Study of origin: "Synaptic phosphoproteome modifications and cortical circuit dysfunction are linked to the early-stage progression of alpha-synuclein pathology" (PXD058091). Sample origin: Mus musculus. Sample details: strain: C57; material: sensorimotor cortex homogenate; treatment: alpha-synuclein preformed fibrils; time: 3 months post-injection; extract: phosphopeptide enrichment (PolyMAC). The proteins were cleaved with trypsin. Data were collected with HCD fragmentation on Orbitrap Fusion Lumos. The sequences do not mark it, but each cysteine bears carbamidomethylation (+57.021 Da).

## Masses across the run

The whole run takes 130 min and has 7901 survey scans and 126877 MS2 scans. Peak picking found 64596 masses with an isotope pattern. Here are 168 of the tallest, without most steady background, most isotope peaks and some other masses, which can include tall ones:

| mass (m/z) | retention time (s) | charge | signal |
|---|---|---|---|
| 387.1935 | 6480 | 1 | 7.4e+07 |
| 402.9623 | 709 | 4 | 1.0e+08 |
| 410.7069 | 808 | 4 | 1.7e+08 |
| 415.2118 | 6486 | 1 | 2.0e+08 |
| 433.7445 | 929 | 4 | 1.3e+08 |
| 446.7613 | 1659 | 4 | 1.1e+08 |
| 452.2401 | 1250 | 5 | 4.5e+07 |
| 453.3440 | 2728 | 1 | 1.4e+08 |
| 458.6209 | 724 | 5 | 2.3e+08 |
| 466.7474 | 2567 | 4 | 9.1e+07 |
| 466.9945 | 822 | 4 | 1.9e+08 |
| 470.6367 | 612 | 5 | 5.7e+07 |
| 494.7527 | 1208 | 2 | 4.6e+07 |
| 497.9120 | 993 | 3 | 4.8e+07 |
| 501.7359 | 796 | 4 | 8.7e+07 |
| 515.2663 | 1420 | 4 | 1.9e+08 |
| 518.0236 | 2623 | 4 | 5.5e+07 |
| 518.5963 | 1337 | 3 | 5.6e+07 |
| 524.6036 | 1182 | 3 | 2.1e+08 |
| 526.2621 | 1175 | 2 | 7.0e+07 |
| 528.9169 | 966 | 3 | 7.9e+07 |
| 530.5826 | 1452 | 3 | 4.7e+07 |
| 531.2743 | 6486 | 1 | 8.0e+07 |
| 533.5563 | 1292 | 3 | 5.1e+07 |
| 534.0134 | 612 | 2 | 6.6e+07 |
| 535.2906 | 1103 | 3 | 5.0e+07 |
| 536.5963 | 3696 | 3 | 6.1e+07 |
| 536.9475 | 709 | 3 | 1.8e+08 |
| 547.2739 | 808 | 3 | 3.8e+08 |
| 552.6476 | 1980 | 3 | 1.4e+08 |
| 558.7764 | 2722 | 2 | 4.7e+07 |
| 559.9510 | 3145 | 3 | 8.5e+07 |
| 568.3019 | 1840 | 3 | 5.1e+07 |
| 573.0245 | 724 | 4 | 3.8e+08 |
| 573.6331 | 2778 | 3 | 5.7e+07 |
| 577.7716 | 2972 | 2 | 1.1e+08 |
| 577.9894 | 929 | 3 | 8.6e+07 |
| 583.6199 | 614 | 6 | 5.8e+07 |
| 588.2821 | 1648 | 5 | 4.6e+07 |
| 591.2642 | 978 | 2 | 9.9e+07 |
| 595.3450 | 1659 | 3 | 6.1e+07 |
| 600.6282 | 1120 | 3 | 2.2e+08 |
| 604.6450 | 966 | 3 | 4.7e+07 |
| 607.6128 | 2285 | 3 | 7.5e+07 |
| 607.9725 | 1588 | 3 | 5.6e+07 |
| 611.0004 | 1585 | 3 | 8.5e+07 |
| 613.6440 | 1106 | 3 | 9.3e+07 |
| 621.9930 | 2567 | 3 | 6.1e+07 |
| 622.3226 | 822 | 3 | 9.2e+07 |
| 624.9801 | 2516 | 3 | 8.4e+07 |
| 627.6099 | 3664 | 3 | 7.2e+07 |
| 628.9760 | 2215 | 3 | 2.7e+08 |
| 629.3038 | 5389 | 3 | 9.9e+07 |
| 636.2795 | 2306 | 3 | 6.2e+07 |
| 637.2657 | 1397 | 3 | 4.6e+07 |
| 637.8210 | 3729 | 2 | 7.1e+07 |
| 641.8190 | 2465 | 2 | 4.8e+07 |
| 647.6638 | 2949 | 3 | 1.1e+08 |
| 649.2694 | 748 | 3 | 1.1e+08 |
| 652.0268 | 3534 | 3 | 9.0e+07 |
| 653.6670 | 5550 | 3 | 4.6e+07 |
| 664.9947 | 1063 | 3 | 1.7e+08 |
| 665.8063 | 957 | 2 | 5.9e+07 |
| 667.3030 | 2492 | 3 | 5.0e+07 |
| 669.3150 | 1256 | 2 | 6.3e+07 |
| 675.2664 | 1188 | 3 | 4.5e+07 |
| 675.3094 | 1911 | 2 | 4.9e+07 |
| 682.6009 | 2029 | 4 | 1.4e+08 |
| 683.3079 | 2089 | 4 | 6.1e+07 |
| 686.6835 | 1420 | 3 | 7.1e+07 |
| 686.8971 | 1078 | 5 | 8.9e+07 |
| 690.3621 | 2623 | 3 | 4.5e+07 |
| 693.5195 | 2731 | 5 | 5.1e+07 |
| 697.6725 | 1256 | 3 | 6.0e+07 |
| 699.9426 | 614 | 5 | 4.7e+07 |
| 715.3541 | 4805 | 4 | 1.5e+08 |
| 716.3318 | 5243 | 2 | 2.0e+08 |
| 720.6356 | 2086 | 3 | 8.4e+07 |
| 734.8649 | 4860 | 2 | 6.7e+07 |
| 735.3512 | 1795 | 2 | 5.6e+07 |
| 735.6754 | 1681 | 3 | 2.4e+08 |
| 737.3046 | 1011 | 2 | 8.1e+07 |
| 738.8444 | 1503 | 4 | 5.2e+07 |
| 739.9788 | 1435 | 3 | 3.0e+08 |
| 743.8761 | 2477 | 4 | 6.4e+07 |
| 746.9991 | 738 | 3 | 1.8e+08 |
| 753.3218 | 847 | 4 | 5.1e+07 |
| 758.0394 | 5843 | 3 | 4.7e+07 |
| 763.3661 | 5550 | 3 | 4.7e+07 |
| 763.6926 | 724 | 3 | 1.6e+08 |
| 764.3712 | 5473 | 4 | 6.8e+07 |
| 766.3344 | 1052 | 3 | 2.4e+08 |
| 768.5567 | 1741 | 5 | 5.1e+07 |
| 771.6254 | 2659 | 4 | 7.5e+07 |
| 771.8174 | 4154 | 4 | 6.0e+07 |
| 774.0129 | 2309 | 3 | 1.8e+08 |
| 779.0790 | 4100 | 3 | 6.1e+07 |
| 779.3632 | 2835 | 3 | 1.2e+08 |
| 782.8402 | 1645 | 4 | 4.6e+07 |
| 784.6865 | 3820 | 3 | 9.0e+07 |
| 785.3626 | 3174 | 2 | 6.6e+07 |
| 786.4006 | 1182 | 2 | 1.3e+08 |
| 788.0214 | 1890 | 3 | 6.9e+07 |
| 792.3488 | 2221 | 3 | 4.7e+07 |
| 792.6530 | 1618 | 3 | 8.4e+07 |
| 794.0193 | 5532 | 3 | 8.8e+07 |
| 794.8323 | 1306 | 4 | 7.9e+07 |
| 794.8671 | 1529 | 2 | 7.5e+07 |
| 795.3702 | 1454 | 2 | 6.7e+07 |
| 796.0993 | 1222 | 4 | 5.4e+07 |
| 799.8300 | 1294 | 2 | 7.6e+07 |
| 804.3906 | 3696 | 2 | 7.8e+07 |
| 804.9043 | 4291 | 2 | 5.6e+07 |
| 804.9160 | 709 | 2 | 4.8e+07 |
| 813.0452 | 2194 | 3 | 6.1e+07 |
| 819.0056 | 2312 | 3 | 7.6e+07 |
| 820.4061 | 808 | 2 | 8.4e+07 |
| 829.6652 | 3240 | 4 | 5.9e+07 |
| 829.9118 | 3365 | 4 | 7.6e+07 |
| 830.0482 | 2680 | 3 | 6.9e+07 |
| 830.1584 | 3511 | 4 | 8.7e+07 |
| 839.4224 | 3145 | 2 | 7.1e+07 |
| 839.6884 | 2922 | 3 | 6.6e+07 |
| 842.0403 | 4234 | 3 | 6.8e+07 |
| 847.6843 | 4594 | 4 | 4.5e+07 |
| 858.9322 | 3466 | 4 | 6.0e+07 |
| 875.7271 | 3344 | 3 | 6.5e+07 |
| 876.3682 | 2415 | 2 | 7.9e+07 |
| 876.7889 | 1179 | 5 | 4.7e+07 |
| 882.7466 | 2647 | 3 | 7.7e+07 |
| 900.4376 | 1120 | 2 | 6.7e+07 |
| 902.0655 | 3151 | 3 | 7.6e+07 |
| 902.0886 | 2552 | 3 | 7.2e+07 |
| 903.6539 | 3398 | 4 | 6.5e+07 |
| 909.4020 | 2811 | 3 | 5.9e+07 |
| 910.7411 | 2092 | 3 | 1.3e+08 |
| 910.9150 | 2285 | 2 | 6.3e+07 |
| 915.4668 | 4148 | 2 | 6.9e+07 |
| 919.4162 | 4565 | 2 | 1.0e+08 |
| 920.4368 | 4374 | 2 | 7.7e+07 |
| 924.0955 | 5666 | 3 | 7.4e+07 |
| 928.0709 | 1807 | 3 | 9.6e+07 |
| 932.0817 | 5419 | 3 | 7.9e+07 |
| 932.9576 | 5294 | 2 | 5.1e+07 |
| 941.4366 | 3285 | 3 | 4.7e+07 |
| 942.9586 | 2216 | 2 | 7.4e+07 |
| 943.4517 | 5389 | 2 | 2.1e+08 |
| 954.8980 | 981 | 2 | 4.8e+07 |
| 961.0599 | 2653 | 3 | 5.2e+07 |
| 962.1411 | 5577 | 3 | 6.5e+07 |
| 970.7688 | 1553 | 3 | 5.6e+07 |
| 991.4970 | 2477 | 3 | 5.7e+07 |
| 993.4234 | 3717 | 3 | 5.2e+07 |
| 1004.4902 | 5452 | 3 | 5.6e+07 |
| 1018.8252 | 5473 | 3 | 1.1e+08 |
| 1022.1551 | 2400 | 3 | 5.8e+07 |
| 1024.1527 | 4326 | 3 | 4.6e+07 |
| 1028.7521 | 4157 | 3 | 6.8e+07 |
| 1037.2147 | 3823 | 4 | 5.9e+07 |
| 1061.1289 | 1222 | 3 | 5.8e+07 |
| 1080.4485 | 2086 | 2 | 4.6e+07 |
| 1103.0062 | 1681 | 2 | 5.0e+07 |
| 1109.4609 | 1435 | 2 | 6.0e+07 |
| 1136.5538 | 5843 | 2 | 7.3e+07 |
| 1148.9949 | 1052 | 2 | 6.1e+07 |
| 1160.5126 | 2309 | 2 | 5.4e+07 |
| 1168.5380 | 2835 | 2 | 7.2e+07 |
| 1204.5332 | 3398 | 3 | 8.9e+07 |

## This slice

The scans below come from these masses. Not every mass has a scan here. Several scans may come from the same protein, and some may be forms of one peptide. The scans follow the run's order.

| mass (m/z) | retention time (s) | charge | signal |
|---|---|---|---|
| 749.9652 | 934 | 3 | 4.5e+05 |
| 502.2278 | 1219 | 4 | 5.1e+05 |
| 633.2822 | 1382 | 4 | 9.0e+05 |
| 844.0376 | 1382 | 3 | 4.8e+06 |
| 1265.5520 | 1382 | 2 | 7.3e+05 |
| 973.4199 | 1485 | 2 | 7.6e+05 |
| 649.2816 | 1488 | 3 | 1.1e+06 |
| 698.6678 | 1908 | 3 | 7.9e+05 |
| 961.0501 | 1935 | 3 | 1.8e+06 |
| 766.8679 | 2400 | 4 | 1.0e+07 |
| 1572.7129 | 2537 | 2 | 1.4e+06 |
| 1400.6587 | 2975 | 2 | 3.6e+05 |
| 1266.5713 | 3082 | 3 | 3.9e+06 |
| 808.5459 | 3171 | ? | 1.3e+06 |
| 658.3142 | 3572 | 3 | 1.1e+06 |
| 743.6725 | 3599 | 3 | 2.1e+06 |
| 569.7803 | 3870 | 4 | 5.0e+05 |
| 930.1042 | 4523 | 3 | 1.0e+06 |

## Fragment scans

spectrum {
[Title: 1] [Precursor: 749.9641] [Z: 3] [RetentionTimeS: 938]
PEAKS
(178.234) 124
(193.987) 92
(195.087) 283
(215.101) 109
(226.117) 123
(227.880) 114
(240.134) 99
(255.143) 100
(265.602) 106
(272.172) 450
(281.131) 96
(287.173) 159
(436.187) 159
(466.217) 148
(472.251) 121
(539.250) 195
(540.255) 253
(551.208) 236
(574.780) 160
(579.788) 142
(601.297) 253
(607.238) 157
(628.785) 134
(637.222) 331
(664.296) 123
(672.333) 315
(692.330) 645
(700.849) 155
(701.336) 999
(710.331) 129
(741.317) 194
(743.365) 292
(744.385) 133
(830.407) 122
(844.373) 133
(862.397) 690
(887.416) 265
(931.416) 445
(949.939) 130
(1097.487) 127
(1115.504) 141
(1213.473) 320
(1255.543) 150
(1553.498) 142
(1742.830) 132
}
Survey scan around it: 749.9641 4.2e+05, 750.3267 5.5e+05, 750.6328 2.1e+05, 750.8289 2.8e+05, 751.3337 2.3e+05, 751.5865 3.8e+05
Fragment annotation: 272.172 is y2 +PR; 472.251 is y4 +AE; 601.297 is y5 +E; 672.333 is y6 +A; 743.365 is y7 +A; 830.407 is y8 +S; 887.416 is y9 +G; 195.087 is b2 +GH; 255.143 is y2-NH3
Best hit: GHPS(+79.97)AGAEEEGGSDGSAAEAEPR
ID confidence: low
Close rivals: GHPSAGAEEEGGS(+79.97)DGSAAEAEPR - low
These differ only in where the modification sits.
Source protein: Eukaryotic translation initiation factor 3 subunit B (Eif3b, Q8JZQ9)

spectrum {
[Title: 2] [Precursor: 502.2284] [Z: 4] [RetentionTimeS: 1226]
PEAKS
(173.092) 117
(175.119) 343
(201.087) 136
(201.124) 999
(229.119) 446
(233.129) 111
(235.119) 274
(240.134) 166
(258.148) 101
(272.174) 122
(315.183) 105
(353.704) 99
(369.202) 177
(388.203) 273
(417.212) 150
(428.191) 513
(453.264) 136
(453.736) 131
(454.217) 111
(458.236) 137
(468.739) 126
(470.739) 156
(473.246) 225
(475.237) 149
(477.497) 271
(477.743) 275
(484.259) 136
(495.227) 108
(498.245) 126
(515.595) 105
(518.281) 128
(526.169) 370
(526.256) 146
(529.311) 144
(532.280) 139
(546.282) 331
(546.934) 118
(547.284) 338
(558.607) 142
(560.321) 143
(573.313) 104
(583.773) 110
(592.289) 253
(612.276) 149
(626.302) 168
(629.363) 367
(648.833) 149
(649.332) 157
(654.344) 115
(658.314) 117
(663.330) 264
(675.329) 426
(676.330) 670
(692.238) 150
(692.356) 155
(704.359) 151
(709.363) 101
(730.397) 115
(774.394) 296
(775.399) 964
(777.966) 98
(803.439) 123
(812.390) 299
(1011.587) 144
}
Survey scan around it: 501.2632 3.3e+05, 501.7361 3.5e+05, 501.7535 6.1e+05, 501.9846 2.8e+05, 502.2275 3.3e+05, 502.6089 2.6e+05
Fragment annotation: 175.119 is y1 +R; 369.202 is y3 +HG; 498.245 is y4 +E; 626.302 is y5 +Q; 812.390 is y6 +W; 470.739 is y7²⁺ +K; 592.289 is y9²⁺ +NE; 648.833 is y10²⁺ +L; 692.356 is y11²⁺ +S; 526.169 is b4; 526.256 is y8-H2O²⁺; 583.773 is y9-NH3²⁺; 428.191 is b4-H3PO4; 612.276 is b6-H3PO4; 692.238 is b6-H2O; 477.743 is prec-H3PO4⁴⁺; 649.332 is y10²⁺ isotope
Best hit: RS(+79.97)SDPSLNEKWQEHGR
ID confidence: moderate
Close rivals: RSS(+79.97)DPSLNEKWQEHGR - very low
These differ only in where the modification sits.
Source protein: Phosphatidylinositol-3,5-bisphosphate 3-phosphatase MTMR3 (Mtmr3, Q8K296)

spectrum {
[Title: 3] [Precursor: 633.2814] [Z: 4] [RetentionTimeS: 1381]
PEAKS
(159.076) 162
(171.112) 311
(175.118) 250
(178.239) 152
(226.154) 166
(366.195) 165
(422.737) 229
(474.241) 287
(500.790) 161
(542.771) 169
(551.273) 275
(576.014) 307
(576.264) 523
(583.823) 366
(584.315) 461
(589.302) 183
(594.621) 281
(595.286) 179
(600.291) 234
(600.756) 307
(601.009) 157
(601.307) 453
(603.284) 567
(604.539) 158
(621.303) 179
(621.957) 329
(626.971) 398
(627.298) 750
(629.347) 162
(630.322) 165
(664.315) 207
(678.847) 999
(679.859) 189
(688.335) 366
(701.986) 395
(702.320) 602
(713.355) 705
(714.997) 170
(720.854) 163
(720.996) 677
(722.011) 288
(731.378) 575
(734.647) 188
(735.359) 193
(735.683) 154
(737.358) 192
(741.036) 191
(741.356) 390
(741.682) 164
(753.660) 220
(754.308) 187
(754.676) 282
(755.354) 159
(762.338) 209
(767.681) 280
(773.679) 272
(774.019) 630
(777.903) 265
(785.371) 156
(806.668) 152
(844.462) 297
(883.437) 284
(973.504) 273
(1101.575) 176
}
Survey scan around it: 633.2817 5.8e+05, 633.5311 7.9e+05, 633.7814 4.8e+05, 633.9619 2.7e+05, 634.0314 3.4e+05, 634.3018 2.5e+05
Fragment annotation: 175.118 is y1 +R; 474.241 is y4 +QGN; 603.284 is y5 +E; 731.378 is y6 +K; 366.195 is y6²⁺; 844.462 is y7 +L; 422.737 is y7²⁺; 973.504 is y8 +E; 1101.575 is y9 +Q; 630.322 is y11²⁺ +SA; 678.847 is y12²⁺ +P; 762.338 is y13²⁺ +S(+79.97); 551.273 is y14³⁺ +K; 621.957 is y16³⁺ +PD; 734.647 is y20³⁺; 753.660 is y21³⁺ +G; 171.112 is b2 +LG; 542.771 is y9-NH3²⁺; 713.355 is y13-H3PO4²⁺; 883.437 is y16-H3PO4²⁺
Best hit: LGTGGGGS(+79.97)PDKS(+79.97)PSAQELKEQGNR
ID confidence: high
Close rivals: LGT(+79.97)GGGGSPDKS(+79.97)PSAQELKEQGNR - very low
These differ only in where the modification sits.
Source protein: E3 ubiquitin-protein ligase CHIP (Stub1, Q9WUD1)

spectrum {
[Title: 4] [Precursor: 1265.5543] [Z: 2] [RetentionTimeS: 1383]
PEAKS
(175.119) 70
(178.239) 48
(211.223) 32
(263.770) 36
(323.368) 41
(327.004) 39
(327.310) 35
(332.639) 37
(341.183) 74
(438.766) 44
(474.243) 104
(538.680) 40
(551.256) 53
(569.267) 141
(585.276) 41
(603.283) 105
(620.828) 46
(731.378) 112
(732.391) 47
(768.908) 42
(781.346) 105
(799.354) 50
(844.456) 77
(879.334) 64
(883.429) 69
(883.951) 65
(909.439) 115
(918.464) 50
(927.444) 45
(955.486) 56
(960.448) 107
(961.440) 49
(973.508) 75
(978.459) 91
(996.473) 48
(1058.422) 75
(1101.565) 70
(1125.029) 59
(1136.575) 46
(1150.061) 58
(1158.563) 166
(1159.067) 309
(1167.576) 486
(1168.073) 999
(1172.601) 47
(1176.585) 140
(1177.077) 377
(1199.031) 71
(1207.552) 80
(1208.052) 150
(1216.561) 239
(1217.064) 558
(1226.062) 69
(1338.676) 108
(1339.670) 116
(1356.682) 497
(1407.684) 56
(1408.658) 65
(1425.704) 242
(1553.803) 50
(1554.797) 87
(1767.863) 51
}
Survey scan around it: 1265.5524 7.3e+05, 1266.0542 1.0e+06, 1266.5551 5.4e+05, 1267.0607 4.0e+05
The same neutral mass as scan 3, in a different charge state and at about the same time. Recurring here: scan 3's y1, y4, y5, y6, y7, y8 and y9.
Fragment annotation: 175.119 is y1 +R; 474.243 is y4 +QGN; 603.283 is y5 +E; 731.378 is y6 +K; 844.456 is y7 +L; 973.508 is y8 +E; 1101.565 is y9 +Q; 1172.601 is y10 +A; 1356.682 is y12 +PS; 879.334 is b10; 585.276 is y5-H2O; 955.486 is y8-H2O; 1338.676 is y12-H2O; 1339.670 is y12-NH3; 1425.704 is y13-H3PO4; 1553.803 is y14-H3PO4; 569.267 is b8-H3PO4; 781.346 is b10-H3PO4; 909.439 is b11-H3PO4; 1216.561 is prec-H3PO4²⁺; 341.183 is PDK internal; 1217.064 is prec-H3PO4²⁺ isotope; 1554.797 is y14-H3PO4 isotope
Best hit: LGTGGGGS(+79.97)PDKS(+79.97)PSAQELKEQGNR
ID confidence: moderate
Close rivals: LGT(+79.97)GGGGSPDKS(+79.97)PSAQELKEQGNR - very low; LGTGGGGS(+79.97)PDKSPS(+79.97)AQELKEQGNR - very low
These differ only in where the modification sits.
Source protein: E3 ubiquitin-protein ligase CHIP (Stub1, Q9WUD1)

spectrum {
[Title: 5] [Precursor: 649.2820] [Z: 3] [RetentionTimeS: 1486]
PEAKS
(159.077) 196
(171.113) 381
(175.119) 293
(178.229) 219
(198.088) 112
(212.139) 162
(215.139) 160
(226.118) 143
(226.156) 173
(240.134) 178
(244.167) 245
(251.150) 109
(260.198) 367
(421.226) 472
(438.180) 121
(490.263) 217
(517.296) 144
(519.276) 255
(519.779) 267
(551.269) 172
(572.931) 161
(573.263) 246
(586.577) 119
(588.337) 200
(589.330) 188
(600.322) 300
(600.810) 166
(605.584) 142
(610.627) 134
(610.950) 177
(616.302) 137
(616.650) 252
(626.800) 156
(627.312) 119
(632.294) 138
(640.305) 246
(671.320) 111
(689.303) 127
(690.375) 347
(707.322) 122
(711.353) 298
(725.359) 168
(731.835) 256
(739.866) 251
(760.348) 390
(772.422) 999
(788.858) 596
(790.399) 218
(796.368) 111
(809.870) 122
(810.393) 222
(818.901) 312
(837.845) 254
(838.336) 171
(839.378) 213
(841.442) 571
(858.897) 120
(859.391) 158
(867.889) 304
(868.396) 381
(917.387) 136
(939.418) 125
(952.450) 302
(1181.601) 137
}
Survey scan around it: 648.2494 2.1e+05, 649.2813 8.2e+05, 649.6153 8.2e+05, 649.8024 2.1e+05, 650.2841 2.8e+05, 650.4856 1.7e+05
Relative to scan 3, this peptide measures about 584.27 Da lighter. Shared peaks include that scan's b2. Moved by the same mass: that scan's y7 to 260.198 (y2 here), y9 to 517.296 (y4 here).
Fragment annotation: 260.198 is y2 +LK; 517.296 is y4 +QE; 588.337 is y5 +A; 772.422 is y7 +PS; 939.418 is y8 +S(+79.97); 640.305 is y11²⁺ +PDK; 837.845 is y16²⁺; 171.113 is b2 +LG; 841.442 is y8-H3PO4; 421.226 is y8-H3PO4²⁺; 731.835 is y14-H3PO4²⁺; 760.348 is y15-H3PO4²⁺; 788.858 is y16-H3PO4²⁺; 839.378 is y17-H3PO4²⁺; 867.889 is y18-H3PO4²⁺; 244.167 is a3; 868.396 is y18-H3PO4²⁺ isotope
Best hit: LGTGGGGS(+79.97)PDKS(+79.97)PSAQELK
ID confidence: very high
Source protein: E3 ubiquitin-protein ligase CHIP (Stub1, Q9WUD1)

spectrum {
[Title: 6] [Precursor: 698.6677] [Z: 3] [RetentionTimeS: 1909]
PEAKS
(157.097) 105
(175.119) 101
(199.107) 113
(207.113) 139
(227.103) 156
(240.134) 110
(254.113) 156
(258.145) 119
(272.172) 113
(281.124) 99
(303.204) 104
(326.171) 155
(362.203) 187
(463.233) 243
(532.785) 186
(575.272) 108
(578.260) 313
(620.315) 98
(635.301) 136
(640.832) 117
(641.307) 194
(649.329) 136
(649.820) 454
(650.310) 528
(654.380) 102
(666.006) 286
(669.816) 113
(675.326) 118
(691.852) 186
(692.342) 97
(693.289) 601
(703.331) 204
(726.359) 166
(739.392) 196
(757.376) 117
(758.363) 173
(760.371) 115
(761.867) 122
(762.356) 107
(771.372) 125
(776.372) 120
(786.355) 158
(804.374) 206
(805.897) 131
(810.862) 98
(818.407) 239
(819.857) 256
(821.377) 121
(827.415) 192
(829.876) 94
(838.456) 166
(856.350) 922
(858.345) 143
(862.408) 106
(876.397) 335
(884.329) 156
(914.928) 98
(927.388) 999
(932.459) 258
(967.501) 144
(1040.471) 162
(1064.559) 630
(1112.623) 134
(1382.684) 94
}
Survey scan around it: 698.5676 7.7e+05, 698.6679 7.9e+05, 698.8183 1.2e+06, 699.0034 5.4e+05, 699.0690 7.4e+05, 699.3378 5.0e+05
Fragment annotation: 362.203 is y3 +SQK; 739.392 is y6 +TYI; 838.456 is y7 +V; 967.501 is y8 +E; 1064.559 is y9 +P; 532.785 is y9²⁺; 258.145 is y2-NH3; 760.371 is y13-NH3²⁺; 884.329 is b7-H2O; 666.006 is prec-H3PO4³⁺
Best hit: RASY(+79.97)NETKPEVTYISQK
ID confidence: low
Close rivals: RAS(+79.97)YNETKPEVTYISQK - very low; RASYNET(+79.97)KPEVTYISQK - very low
These differ only in where the modification sits.
Source protein: Testis-expressed protein 2 (Tex2, Q6ZPJ0)

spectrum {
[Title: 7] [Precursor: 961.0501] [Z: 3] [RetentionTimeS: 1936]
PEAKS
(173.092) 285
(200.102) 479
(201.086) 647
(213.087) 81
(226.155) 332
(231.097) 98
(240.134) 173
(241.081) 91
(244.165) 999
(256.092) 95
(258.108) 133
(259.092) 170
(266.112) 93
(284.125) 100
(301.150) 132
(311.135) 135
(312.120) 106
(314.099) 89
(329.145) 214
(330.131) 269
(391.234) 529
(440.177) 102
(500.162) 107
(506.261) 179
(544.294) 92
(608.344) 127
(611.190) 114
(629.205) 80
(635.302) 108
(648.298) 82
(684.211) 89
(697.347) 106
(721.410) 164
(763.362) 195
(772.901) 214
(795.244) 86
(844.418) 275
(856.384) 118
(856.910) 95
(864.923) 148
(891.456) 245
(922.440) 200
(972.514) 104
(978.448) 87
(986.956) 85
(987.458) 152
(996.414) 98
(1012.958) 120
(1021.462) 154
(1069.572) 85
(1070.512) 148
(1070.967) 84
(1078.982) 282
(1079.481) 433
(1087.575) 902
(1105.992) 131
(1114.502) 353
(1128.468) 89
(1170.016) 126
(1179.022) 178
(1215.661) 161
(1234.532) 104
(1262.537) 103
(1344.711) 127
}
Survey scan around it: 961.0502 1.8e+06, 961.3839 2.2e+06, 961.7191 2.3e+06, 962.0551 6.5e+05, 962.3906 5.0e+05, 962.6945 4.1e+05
Fragment annotation: 244.165 is y2 +PK; 391.234 is y3 +F; 506.261 is y4 +D; 635.302 is y5 +E; 763.362 is y6 +Q; 891.456 is y7 +K; 1087.575 is y9 +PV; 544.294 is y9²⁺; 1215.661 is y10 +K; 608.344 is y10²⁺; 1344.711 is y11 +E; 772.901 is y13²⁺ +AE; 200.102 is b3 +GAA; 329.145 is b4 +E; 226.155 is y2-H2O; 972.514 is y8-H2O; 1069.572 is y9-H2O; 864.923 is y15-H3PO4²⁺; 922.440 is y16-H3PO4²⁺; 986.956 is y17-H3PO4²⁺; 311.135 is b4-H2O; 440.177 is b5-H2O; 301.150 is a4; 173.092 is AE-CO internal; 201.086 is AE internal; 231.097 is EE-CO internal; 241.081 is EE-H2O internal; 258.108 is QE internal; 259.092 is EE internal; 312.120 is AEE-H2O internal; 330.131 is AEE internal; 697.347 is PVKQED internal; 987.458 is y17-H3PO4²⁺ isotope
Best hit: GAAEEADS(+79.97)EDS(+79.97)DAEEKPVKQEDFPK
ID confidence: very high
Source protein: Tuftelin-interacting protein 11 (Tfip11, Q9ERA6)

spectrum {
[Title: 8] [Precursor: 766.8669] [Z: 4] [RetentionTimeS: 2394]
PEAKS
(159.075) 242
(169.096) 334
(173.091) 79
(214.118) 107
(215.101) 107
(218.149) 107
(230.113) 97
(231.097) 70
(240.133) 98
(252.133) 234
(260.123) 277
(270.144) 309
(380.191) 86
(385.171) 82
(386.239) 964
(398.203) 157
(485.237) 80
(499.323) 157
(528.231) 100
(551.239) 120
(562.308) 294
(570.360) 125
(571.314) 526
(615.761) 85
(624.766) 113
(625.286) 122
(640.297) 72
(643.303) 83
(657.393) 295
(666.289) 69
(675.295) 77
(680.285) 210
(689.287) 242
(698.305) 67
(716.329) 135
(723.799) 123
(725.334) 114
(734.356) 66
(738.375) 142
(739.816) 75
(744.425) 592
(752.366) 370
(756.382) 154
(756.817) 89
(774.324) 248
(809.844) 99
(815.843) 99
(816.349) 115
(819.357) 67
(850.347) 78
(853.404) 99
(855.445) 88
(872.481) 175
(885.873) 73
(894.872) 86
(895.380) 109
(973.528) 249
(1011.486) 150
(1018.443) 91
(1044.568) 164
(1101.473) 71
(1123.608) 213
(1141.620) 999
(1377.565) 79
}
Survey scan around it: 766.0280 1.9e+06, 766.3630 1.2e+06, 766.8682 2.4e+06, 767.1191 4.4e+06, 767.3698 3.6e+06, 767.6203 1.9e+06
Fragment annotation: 218.149 is y2 +AK; 386.239 is y4 +PA; 499.323 is y5 +L; 570.360 is y6 +A; 657.393 is y7 +S; 744.425 is y8 +S; 872.481 is y9 +Q; 973.528 is y10 +T; 1044.568 is y11 +A; 1141.620 is y12 +P; 571.314 is y12²⁺; 159.075 is b2 +SA; 260.123 is b3 +T; 1123.608 is y12-H2O; 562.308 is y12-H2O²⁺; 1011.486 is b11-H3PO4; 809.844 is b16-H2O²⁺; 169.096 is PA internal; 173.091 is AT internal; 230.113 is TQ internal; 231.097 is TE internal; 240.133 is PAA internal; 252.133 is ATP-H2O internal; 270.144 is ATP internal; 385.171 is PATD internal; 398.203 is PATQ internal; 485.237 is PATQS internal; 528.231 is PATEE internal
Best hit: SATPATDGRAT(+79.97)PATEESTVPATQSSALPAAK
ID confidence: low
Close rivals: SATPAT(+79.97)DGRATPATEESTVPATQSSALPAAK - very low
These differ only in where the modification sits.
Source protein: CaM kinase-like vesicle-associated protein (Camkv, Q3UHL1), if the peptide is right

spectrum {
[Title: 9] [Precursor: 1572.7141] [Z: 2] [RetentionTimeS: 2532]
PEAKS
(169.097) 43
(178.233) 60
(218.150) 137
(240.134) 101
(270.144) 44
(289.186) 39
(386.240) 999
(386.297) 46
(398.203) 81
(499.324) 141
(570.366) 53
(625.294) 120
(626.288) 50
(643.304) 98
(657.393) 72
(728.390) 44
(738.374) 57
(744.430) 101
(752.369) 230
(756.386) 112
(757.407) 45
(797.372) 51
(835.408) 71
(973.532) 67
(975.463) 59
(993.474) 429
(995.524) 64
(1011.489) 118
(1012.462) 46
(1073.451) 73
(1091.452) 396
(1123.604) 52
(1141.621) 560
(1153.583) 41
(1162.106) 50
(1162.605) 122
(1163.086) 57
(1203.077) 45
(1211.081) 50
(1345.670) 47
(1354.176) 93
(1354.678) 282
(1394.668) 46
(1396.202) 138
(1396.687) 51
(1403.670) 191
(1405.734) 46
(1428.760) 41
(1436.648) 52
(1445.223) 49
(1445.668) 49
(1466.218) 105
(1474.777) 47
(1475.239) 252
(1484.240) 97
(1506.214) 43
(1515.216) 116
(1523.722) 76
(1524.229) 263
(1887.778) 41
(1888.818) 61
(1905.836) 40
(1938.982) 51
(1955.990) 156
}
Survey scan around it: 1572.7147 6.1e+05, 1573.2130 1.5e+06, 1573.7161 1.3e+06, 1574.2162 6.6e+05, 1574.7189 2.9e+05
Fragment annotation: 218.150 is y2 +AK; 289.186 is y3 +A; 386.240 is y4 +P; 499.324 is y5 +L; 570.366 is y6 +A; 657.393 is y7 +S; 744.430 is y8 +S; 973.532 is y10 +TQ; 1141.621 is y12 +PA; 1428.760 is y15 +STV; 1955.990 is y20; 1211.081 is y24²⁺; 1123.604 is y12-H2O; 1938.982 is y20-NH3; 1162.106 is y24-H3PO4²⁺; 1354.176 is y28-H3PO4²⁺; 1394.668 is y28-NH3²⁺; 1091.452 is b11-H3PO4; 1905.836 is b19-H3PO4; 1523.722 is prec-H3PO4²⁺; 169.097 is PA internal; 240.134 is PAA internal; 270.144 is ATP internal; 398.203 is PATQ internal; 1162.605 is y24-H3PO4²⁺ isotope; 1354.678 is y28-H3PO4²⁺ isotope; 1524.229 is prec-H3PO4²⁺ isotope
Best hit: S(+79.97)ATPATDGRAT(+79.97)PATEESTVPATQSSALPAAK
ID confidence: moderate
Source protein: CaM kinase-like vesicle-associated protein (Camkv, Q3UHL1), if the peptide is right

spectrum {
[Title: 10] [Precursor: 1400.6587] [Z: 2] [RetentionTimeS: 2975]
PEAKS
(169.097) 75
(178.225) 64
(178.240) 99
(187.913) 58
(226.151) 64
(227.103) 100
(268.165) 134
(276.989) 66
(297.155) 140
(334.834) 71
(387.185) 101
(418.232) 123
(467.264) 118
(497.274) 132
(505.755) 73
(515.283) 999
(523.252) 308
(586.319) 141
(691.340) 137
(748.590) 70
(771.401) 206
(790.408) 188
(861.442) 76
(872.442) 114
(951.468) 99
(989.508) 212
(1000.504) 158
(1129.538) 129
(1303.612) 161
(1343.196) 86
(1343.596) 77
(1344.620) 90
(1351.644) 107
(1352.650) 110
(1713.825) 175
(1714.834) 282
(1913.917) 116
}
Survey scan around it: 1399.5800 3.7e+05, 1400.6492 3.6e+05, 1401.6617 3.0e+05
Fragment annotation: 418.232 is y4; 515.283 is y5 +P; 586.319 is y6 +A; 771.401 is y8 +GQ; 872.442 is y9 +T; 1000.504 is y11 +GA; 1129.538 is y12 +E; 1713.825 is y18; 497.274 is y5-H2O; 297.155 is b4-H3PO4; 523.252 is b6-H3PO4; 691.340 is b8-H3PO4; 790.408 is b9-H3PO4; 861.442 is b10-H3PO4; 989.508 is b11-H3PO4; 1351.644 is prec-H3PO4²⁺; 169.097 is PA internal; 227.103 is PE internal; 268.165 is PAV internal; 467.264 is PAVAQ internal; 1714.834 is y18 isotope
Best hit: AAAT(+79.97)PEPAVAQPDSTALEGATGQAPPSSK
ID confidence: high
Source protein: CaM kinase-like vesicle-associated protein (Camkv, Q3UHL1)

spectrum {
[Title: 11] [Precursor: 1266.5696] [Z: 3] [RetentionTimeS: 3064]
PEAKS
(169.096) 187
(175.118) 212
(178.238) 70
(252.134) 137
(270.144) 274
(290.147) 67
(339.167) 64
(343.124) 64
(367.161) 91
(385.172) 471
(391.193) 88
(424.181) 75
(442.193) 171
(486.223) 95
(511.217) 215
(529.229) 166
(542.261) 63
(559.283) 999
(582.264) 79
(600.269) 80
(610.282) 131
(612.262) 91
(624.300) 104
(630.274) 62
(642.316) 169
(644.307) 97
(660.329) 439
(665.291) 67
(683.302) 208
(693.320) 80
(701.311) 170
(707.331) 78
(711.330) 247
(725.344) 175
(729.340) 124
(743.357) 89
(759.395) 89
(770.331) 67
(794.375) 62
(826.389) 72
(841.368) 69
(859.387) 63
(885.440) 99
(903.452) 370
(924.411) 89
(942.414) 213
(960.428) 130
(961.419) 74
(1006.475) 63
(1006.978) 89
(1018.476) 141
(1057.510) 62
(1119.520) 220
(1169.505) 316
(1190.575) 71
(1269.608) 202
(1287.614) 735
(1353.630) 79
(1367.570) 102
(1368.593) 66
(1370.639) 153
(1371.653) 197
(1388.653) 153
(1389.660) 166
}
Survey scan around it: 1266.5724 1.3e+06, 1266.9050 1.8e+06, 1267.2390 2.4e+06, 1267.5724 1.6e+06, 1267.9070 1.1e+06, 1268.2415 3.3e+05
Fragment annotation: 175.118 is y1 +R; 290.147 is y2 +D; 391.193 is y3 +T; 559.283 is y5 +PA; 660.329 is y6 +T; 759.395 is y7 +V; 903.452 is y9 +GS; 1018.476 is y10 +D; 1119.520 is y11 +T; 1190.575 is y12 +A; 1287.614 is y13 +P; 644.307 is y13²⁺; 1388.653 is y14 +T; 701.311 is b8; 859.387 is b10 +SA; 960.428 is b11 +T; 542.261 is y5-NH3; 642.316 is y6-H2O; 885.440 is y9-H2O; 1269.608 is y13-H2O; 1370.639 is y14-H2O; 1371.653 is y14-NH3; 1006.475 is y21-H3PO4²⁺; 339.167 is b4-H2O; 683.302 is b8-H2O; 770.331 is b9-H2O; 841.368 is b10-H2O; 942.414 is b11-H2O; 169.096 is PA internal; 252.134 is ATP-H2O internal; 270.144 is ATP internal; 385.172 is PATD internal; 442.193 is PATDG internal; 1006.978 is y21-H3PO4²⁺ isotope; 1389.660 is y14 isotope
Best hit: SATPATDGSATPATDGSVTPATDGS(+79.97)ITPATDGSVTPATDR
ID confidence: very low
Close rivals: SATPATDGSATPATDGSVT(+79.97)PATDGSITPATDGSVTPATDR - very low; SATPATDGSATPATDGSVTPAT(+79.97)DGSITPATDGSVTPATDR - very low; SATPATDGSATPATDGS(+79.97)VTPATDGSITPATDGSVTPATDR - very low
These differ only in where the modification sits.
Source protein: CaM kinase-like vesicle-associated protein (Camkv, Q3UHL1), if the peptide is right

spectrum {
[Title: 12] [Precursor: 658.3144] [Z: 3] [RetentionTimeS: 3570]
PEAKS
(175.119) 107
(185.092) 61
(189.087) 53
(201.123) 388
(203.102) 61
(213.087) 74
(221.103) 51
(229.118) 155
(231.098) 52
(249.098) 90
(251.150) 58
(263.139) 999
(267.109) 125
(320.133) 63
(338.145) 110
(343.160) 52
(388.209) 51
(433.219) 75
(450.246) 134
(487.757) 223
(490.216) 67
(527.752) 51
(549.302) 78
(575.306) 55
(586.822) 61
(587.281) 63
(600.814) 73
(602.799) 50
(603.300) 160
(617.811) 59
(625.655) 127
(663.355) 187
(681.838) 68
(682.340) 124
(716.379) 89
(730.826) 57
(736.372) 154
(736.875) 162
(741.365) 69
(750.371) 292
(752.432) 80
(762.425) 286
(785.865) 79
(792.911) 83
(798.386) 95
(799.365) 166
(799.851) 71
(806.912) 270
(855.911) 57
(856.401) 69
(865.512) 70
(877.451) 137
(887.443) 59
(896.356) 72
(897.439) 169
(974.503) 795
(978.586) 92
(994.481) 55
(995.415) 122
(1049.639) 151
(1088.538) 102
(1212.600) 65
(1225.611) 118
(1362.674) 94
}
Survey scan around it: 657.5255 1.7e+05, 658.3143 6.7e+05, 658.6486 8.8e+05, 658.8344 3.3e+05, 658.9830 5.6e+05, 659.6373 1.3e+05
Fragment annotation: 263.139 is y2 +PF; 433.219 is y7²⁺; 231.098 is b2 +TE; 896.356 is b8; 995.415 is b9 +V; 730.826 is b13²⁺; 799.365 is b14²⁺ +H; 855.911 is b15²⁺ +L; 602.799 is y11-NH3²⁺; 887.443 is y16-H3PO4²⁺; 213.087 is b2-H2O; 741.365 is b7-H3PO4; 798.386 is b8-H3PO4; 897.439 is b9-H3PO4; 1225.611 is b12-H3PO4; 1362.674 is b13-H3PO4; 681.838 is b13-H3PO4²⁺; 750.371 is b14-H3PO4²⁺; 806.912 is b15-H3PO4²⁺; 203.102 is a2; 625.655 is prec-H3PO4³⁺; 388.209 is HHL internal; 490.216 is SQHH internal
Best hit: TES(+79.97)PRTSGVLSQHHLPF
ID confidence: low
Close rivals: TESPRTS(+79.97)GVLSQHHLPF - very low; TESPRT(+79.97)SGVLSQHHLPF - very low
These differ only in where the modification sits.
Source protein: Isoform 2 of Dual specificity mitogen-activated protein kinase kinase 7 (Map2k7, Q8CE90-2) (or a close relative)

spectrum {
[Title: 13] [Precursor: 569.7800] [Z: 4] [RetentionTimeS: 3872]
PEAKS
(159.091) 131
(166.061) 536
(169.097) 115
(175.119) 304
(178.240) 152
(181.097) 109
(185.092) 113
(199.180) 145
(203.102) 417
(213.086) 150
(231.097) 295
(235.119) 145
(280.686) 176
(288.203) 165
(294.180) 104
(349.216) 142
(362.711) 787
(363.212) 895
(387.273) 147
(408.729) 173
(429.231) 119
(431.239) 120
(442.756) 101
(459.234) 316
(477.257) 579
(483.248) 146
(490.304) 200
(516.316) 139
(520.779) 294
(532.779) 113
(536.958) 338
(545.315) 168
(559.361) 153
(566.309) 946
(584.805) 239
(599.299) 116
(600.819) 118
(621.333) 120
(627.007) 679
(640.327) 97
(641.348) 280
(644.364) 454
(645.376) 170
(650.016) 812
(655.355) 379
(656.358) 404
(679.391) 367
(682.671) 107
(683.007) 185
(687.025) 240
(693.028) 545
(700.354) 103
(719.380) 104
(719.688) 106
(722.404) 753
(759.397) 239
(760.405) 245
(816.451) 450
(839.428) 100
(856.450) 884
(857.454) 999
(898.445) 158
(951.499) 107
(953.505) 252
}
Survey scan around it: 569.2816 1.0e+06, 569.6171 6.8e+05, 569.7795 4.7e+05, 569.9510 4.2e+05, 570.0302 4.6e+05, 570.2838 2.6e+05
Fragment annotation: 175.119 is y1 +R; 566.309 is y4 +PFF; 679.391 is y5 +L; 816.451 is y6 +H; 408.729 is y6²⁺; 953.505 is y7 +H; 477.257 is y7²⁺; 584.805 is y9²⁺ +SQ; 641.348 is y10²⁺ +L; 719.380 is y12²⁺ +GV; 627.007 is y16³⁺; 682.671 is y17³⁺ +S(+79.97); 231.097 is b2 +TE; 532.779 is y8-NH3²⁺; 213.086 is b2-H2O; 203.102 is a2; 683.007 is y17³⁺ isotope
Best hit: TES(+79.97)PRTSGVLSQHHLPFFR
ID confidence: low
Close rivals: TESPRTS(+79.97)GVLSQHHLPFFR - very low; TESPRT(+79.97)SGVLSQHHLPFFR - very low
These differ only in where the modification sits.
Source protein: Isoform 2 of Dual specificity mitogen-activated protein kinase kinase 7 (Map2k7, Q8CE90-2) (or a close relative)

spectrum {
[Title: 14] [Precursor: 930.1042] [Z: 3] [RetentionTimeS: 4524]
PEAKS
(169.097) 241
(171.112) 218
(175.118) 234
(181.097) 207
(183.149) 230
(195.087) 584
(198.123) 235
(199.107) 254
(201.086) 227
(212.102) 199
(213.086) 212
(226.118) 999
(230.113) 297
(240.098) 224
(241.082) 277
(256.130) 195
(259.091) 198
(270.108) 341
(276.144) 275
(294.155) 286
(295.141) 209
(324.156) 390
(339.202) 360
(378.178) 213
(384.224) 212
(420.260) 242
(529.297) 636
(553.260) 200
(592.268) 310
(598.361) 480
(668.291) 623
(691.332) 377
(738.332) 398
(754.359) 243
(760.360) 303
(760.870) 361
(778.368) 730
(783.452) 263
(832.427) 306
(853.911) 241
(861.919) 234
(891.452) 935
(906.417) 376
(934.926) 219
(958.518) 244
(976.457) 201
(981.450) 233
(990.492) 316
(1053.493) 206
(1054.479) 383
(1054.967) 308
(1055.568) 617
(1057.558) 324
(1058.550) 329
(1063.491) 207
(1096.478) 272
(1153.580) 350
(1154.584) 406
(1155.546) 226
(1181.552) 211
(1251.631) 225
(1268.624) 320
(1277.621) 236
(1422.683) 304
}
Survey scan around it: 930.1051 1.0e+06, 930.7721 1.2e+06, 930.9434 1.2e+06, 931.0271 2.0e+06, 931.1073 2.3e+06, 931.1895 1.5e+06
Fragment annotation: 175.118 is y1 +R; 592.268 is y5; 691.332 is y6 +V; 778.368 is y7 +S; 891.452 is y8 +L; 1153.580 is y10 +YV; 1422.683 is y13 +PGD; 195.087 is b2 +HG; 294.155 is b3 +V; 760.360 is y7-H2O; 276.144 is b3-H2O; 270.108 is PGD internal; 1154.584 is y10 isotope
Best hit: HGVFLVRDSSTS(+79.97)PGDYVLSVSENSR
ID confidence: low
Close rivals: HGVFLVRDS(+79.97)STSPGDYVLSVSENSR - very low; HGVFLVRDSS(+79.97)TSPGDYVLSVSENSR - very low; HGVFLVRDSST(+79.97)SPGDYVLSVSENSR - very low
These differ only in where the modification sits.
Source protein: Adapter molecule crk (Crk, Q64010)

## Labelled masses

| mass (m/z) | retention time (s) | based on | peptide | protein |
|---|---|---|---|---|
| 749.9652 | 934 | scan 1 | GHPS(+79.97)AGAEEEGGSDGSAAEAEPR (site uncertain) | Eif3b |
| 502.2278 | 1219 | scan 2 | RS(+79.97)SDPSLNEKWQEHGR (site uncertain) | Mtmr3 |
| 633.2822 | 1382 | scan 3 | LGTGGGGS(+79.97)PDKS(+79.97)PSAQELKEQGNR (site uncertain) | Stub1 |
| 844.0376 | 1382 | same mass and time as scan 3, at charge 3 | LGTGGGGS(+79.97)PDKS(+79.97)PSAQELKEQGNR (site uncertain) | Stub1 |
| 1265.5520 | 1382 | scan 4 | LGTGGGGS(+79.97)PDKS(+79.97)PSAQELKEQGNR (site uncertain) | Stub1 |
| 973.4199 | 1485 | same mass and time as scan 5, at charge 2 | LGTGGGGS(+79.97)PDKS(+79.97)PSAQELK | Stub1 |
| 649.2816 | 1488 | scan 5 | LGTGGGGS(+79.97)PDKS(+79.97)PSAQELK | Stub1 |
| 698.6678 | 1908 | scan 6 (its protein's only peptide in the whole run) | RASY(+79.97)NETKPEVTYISQK (site uncertain) | Tex2 (rests on one peptide) |
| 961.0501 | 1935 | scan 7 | GAAEEADS(+79.97)EDS(+79.97)DAEEKPVKQEDFPK | Tfip11 |
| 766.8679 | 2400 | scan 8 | SATPATDGRAT(+79.97)PATEESTVPATQSSALPAAK (uncertain) | Camkv, if the peptide is right |
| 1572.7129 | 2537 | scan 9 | S(+79.97)ATPATDGRAT(+79.97)PATEESTVPATQSSALPAAK (uncertain) | Camkv, if the peptide is right |
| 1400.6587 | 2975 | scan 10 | AAAT(+79.97)PEPAVAQPDSTALEGATGQAPPSSK | Camkv |
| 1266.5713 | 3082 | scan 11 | SATPATDGSATPATDGSVTPATDGS(+79.97)ITPATDGSVTPATDR (only a guess) | Camkv, if the peptide is right |
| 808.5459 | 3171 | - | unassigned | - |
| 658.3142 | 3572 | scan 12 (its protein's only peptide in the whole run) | TES(+79.97)PRTSGVLSQHHLPF (site uncertain) | Map2k7 (or a close relative) (rests on one peptide) |
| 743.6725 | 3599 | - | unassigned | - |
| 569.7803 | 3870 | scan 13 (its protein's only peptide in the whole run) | TES(+79.97)PRTSGVLSQHHLPFFR (site uncertain) | Map2k7 (or a close relative) (rests on one peptide) |
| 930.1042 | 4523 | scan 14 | HGVFLVRDSSTS(+79.97)PGDYVLSVSENSR (site uncertain) | Crk |

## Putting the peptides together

- Scans 3, 4 and 5: 2 peptides of E3 ubiquitin-protein ligase CHIP (Stub1, Q9WUD1). These scans cover residues 13-36 of its 304 residues.
- Scans 12 and 13: 2 peptides of Isoform 2 of Dual specificity mitogen-activated protein kinase kinase 7 (Map2k7, Q8CE90-2). These scans cover residues 401-419 of its 419 residues. Each could also come from a close relative.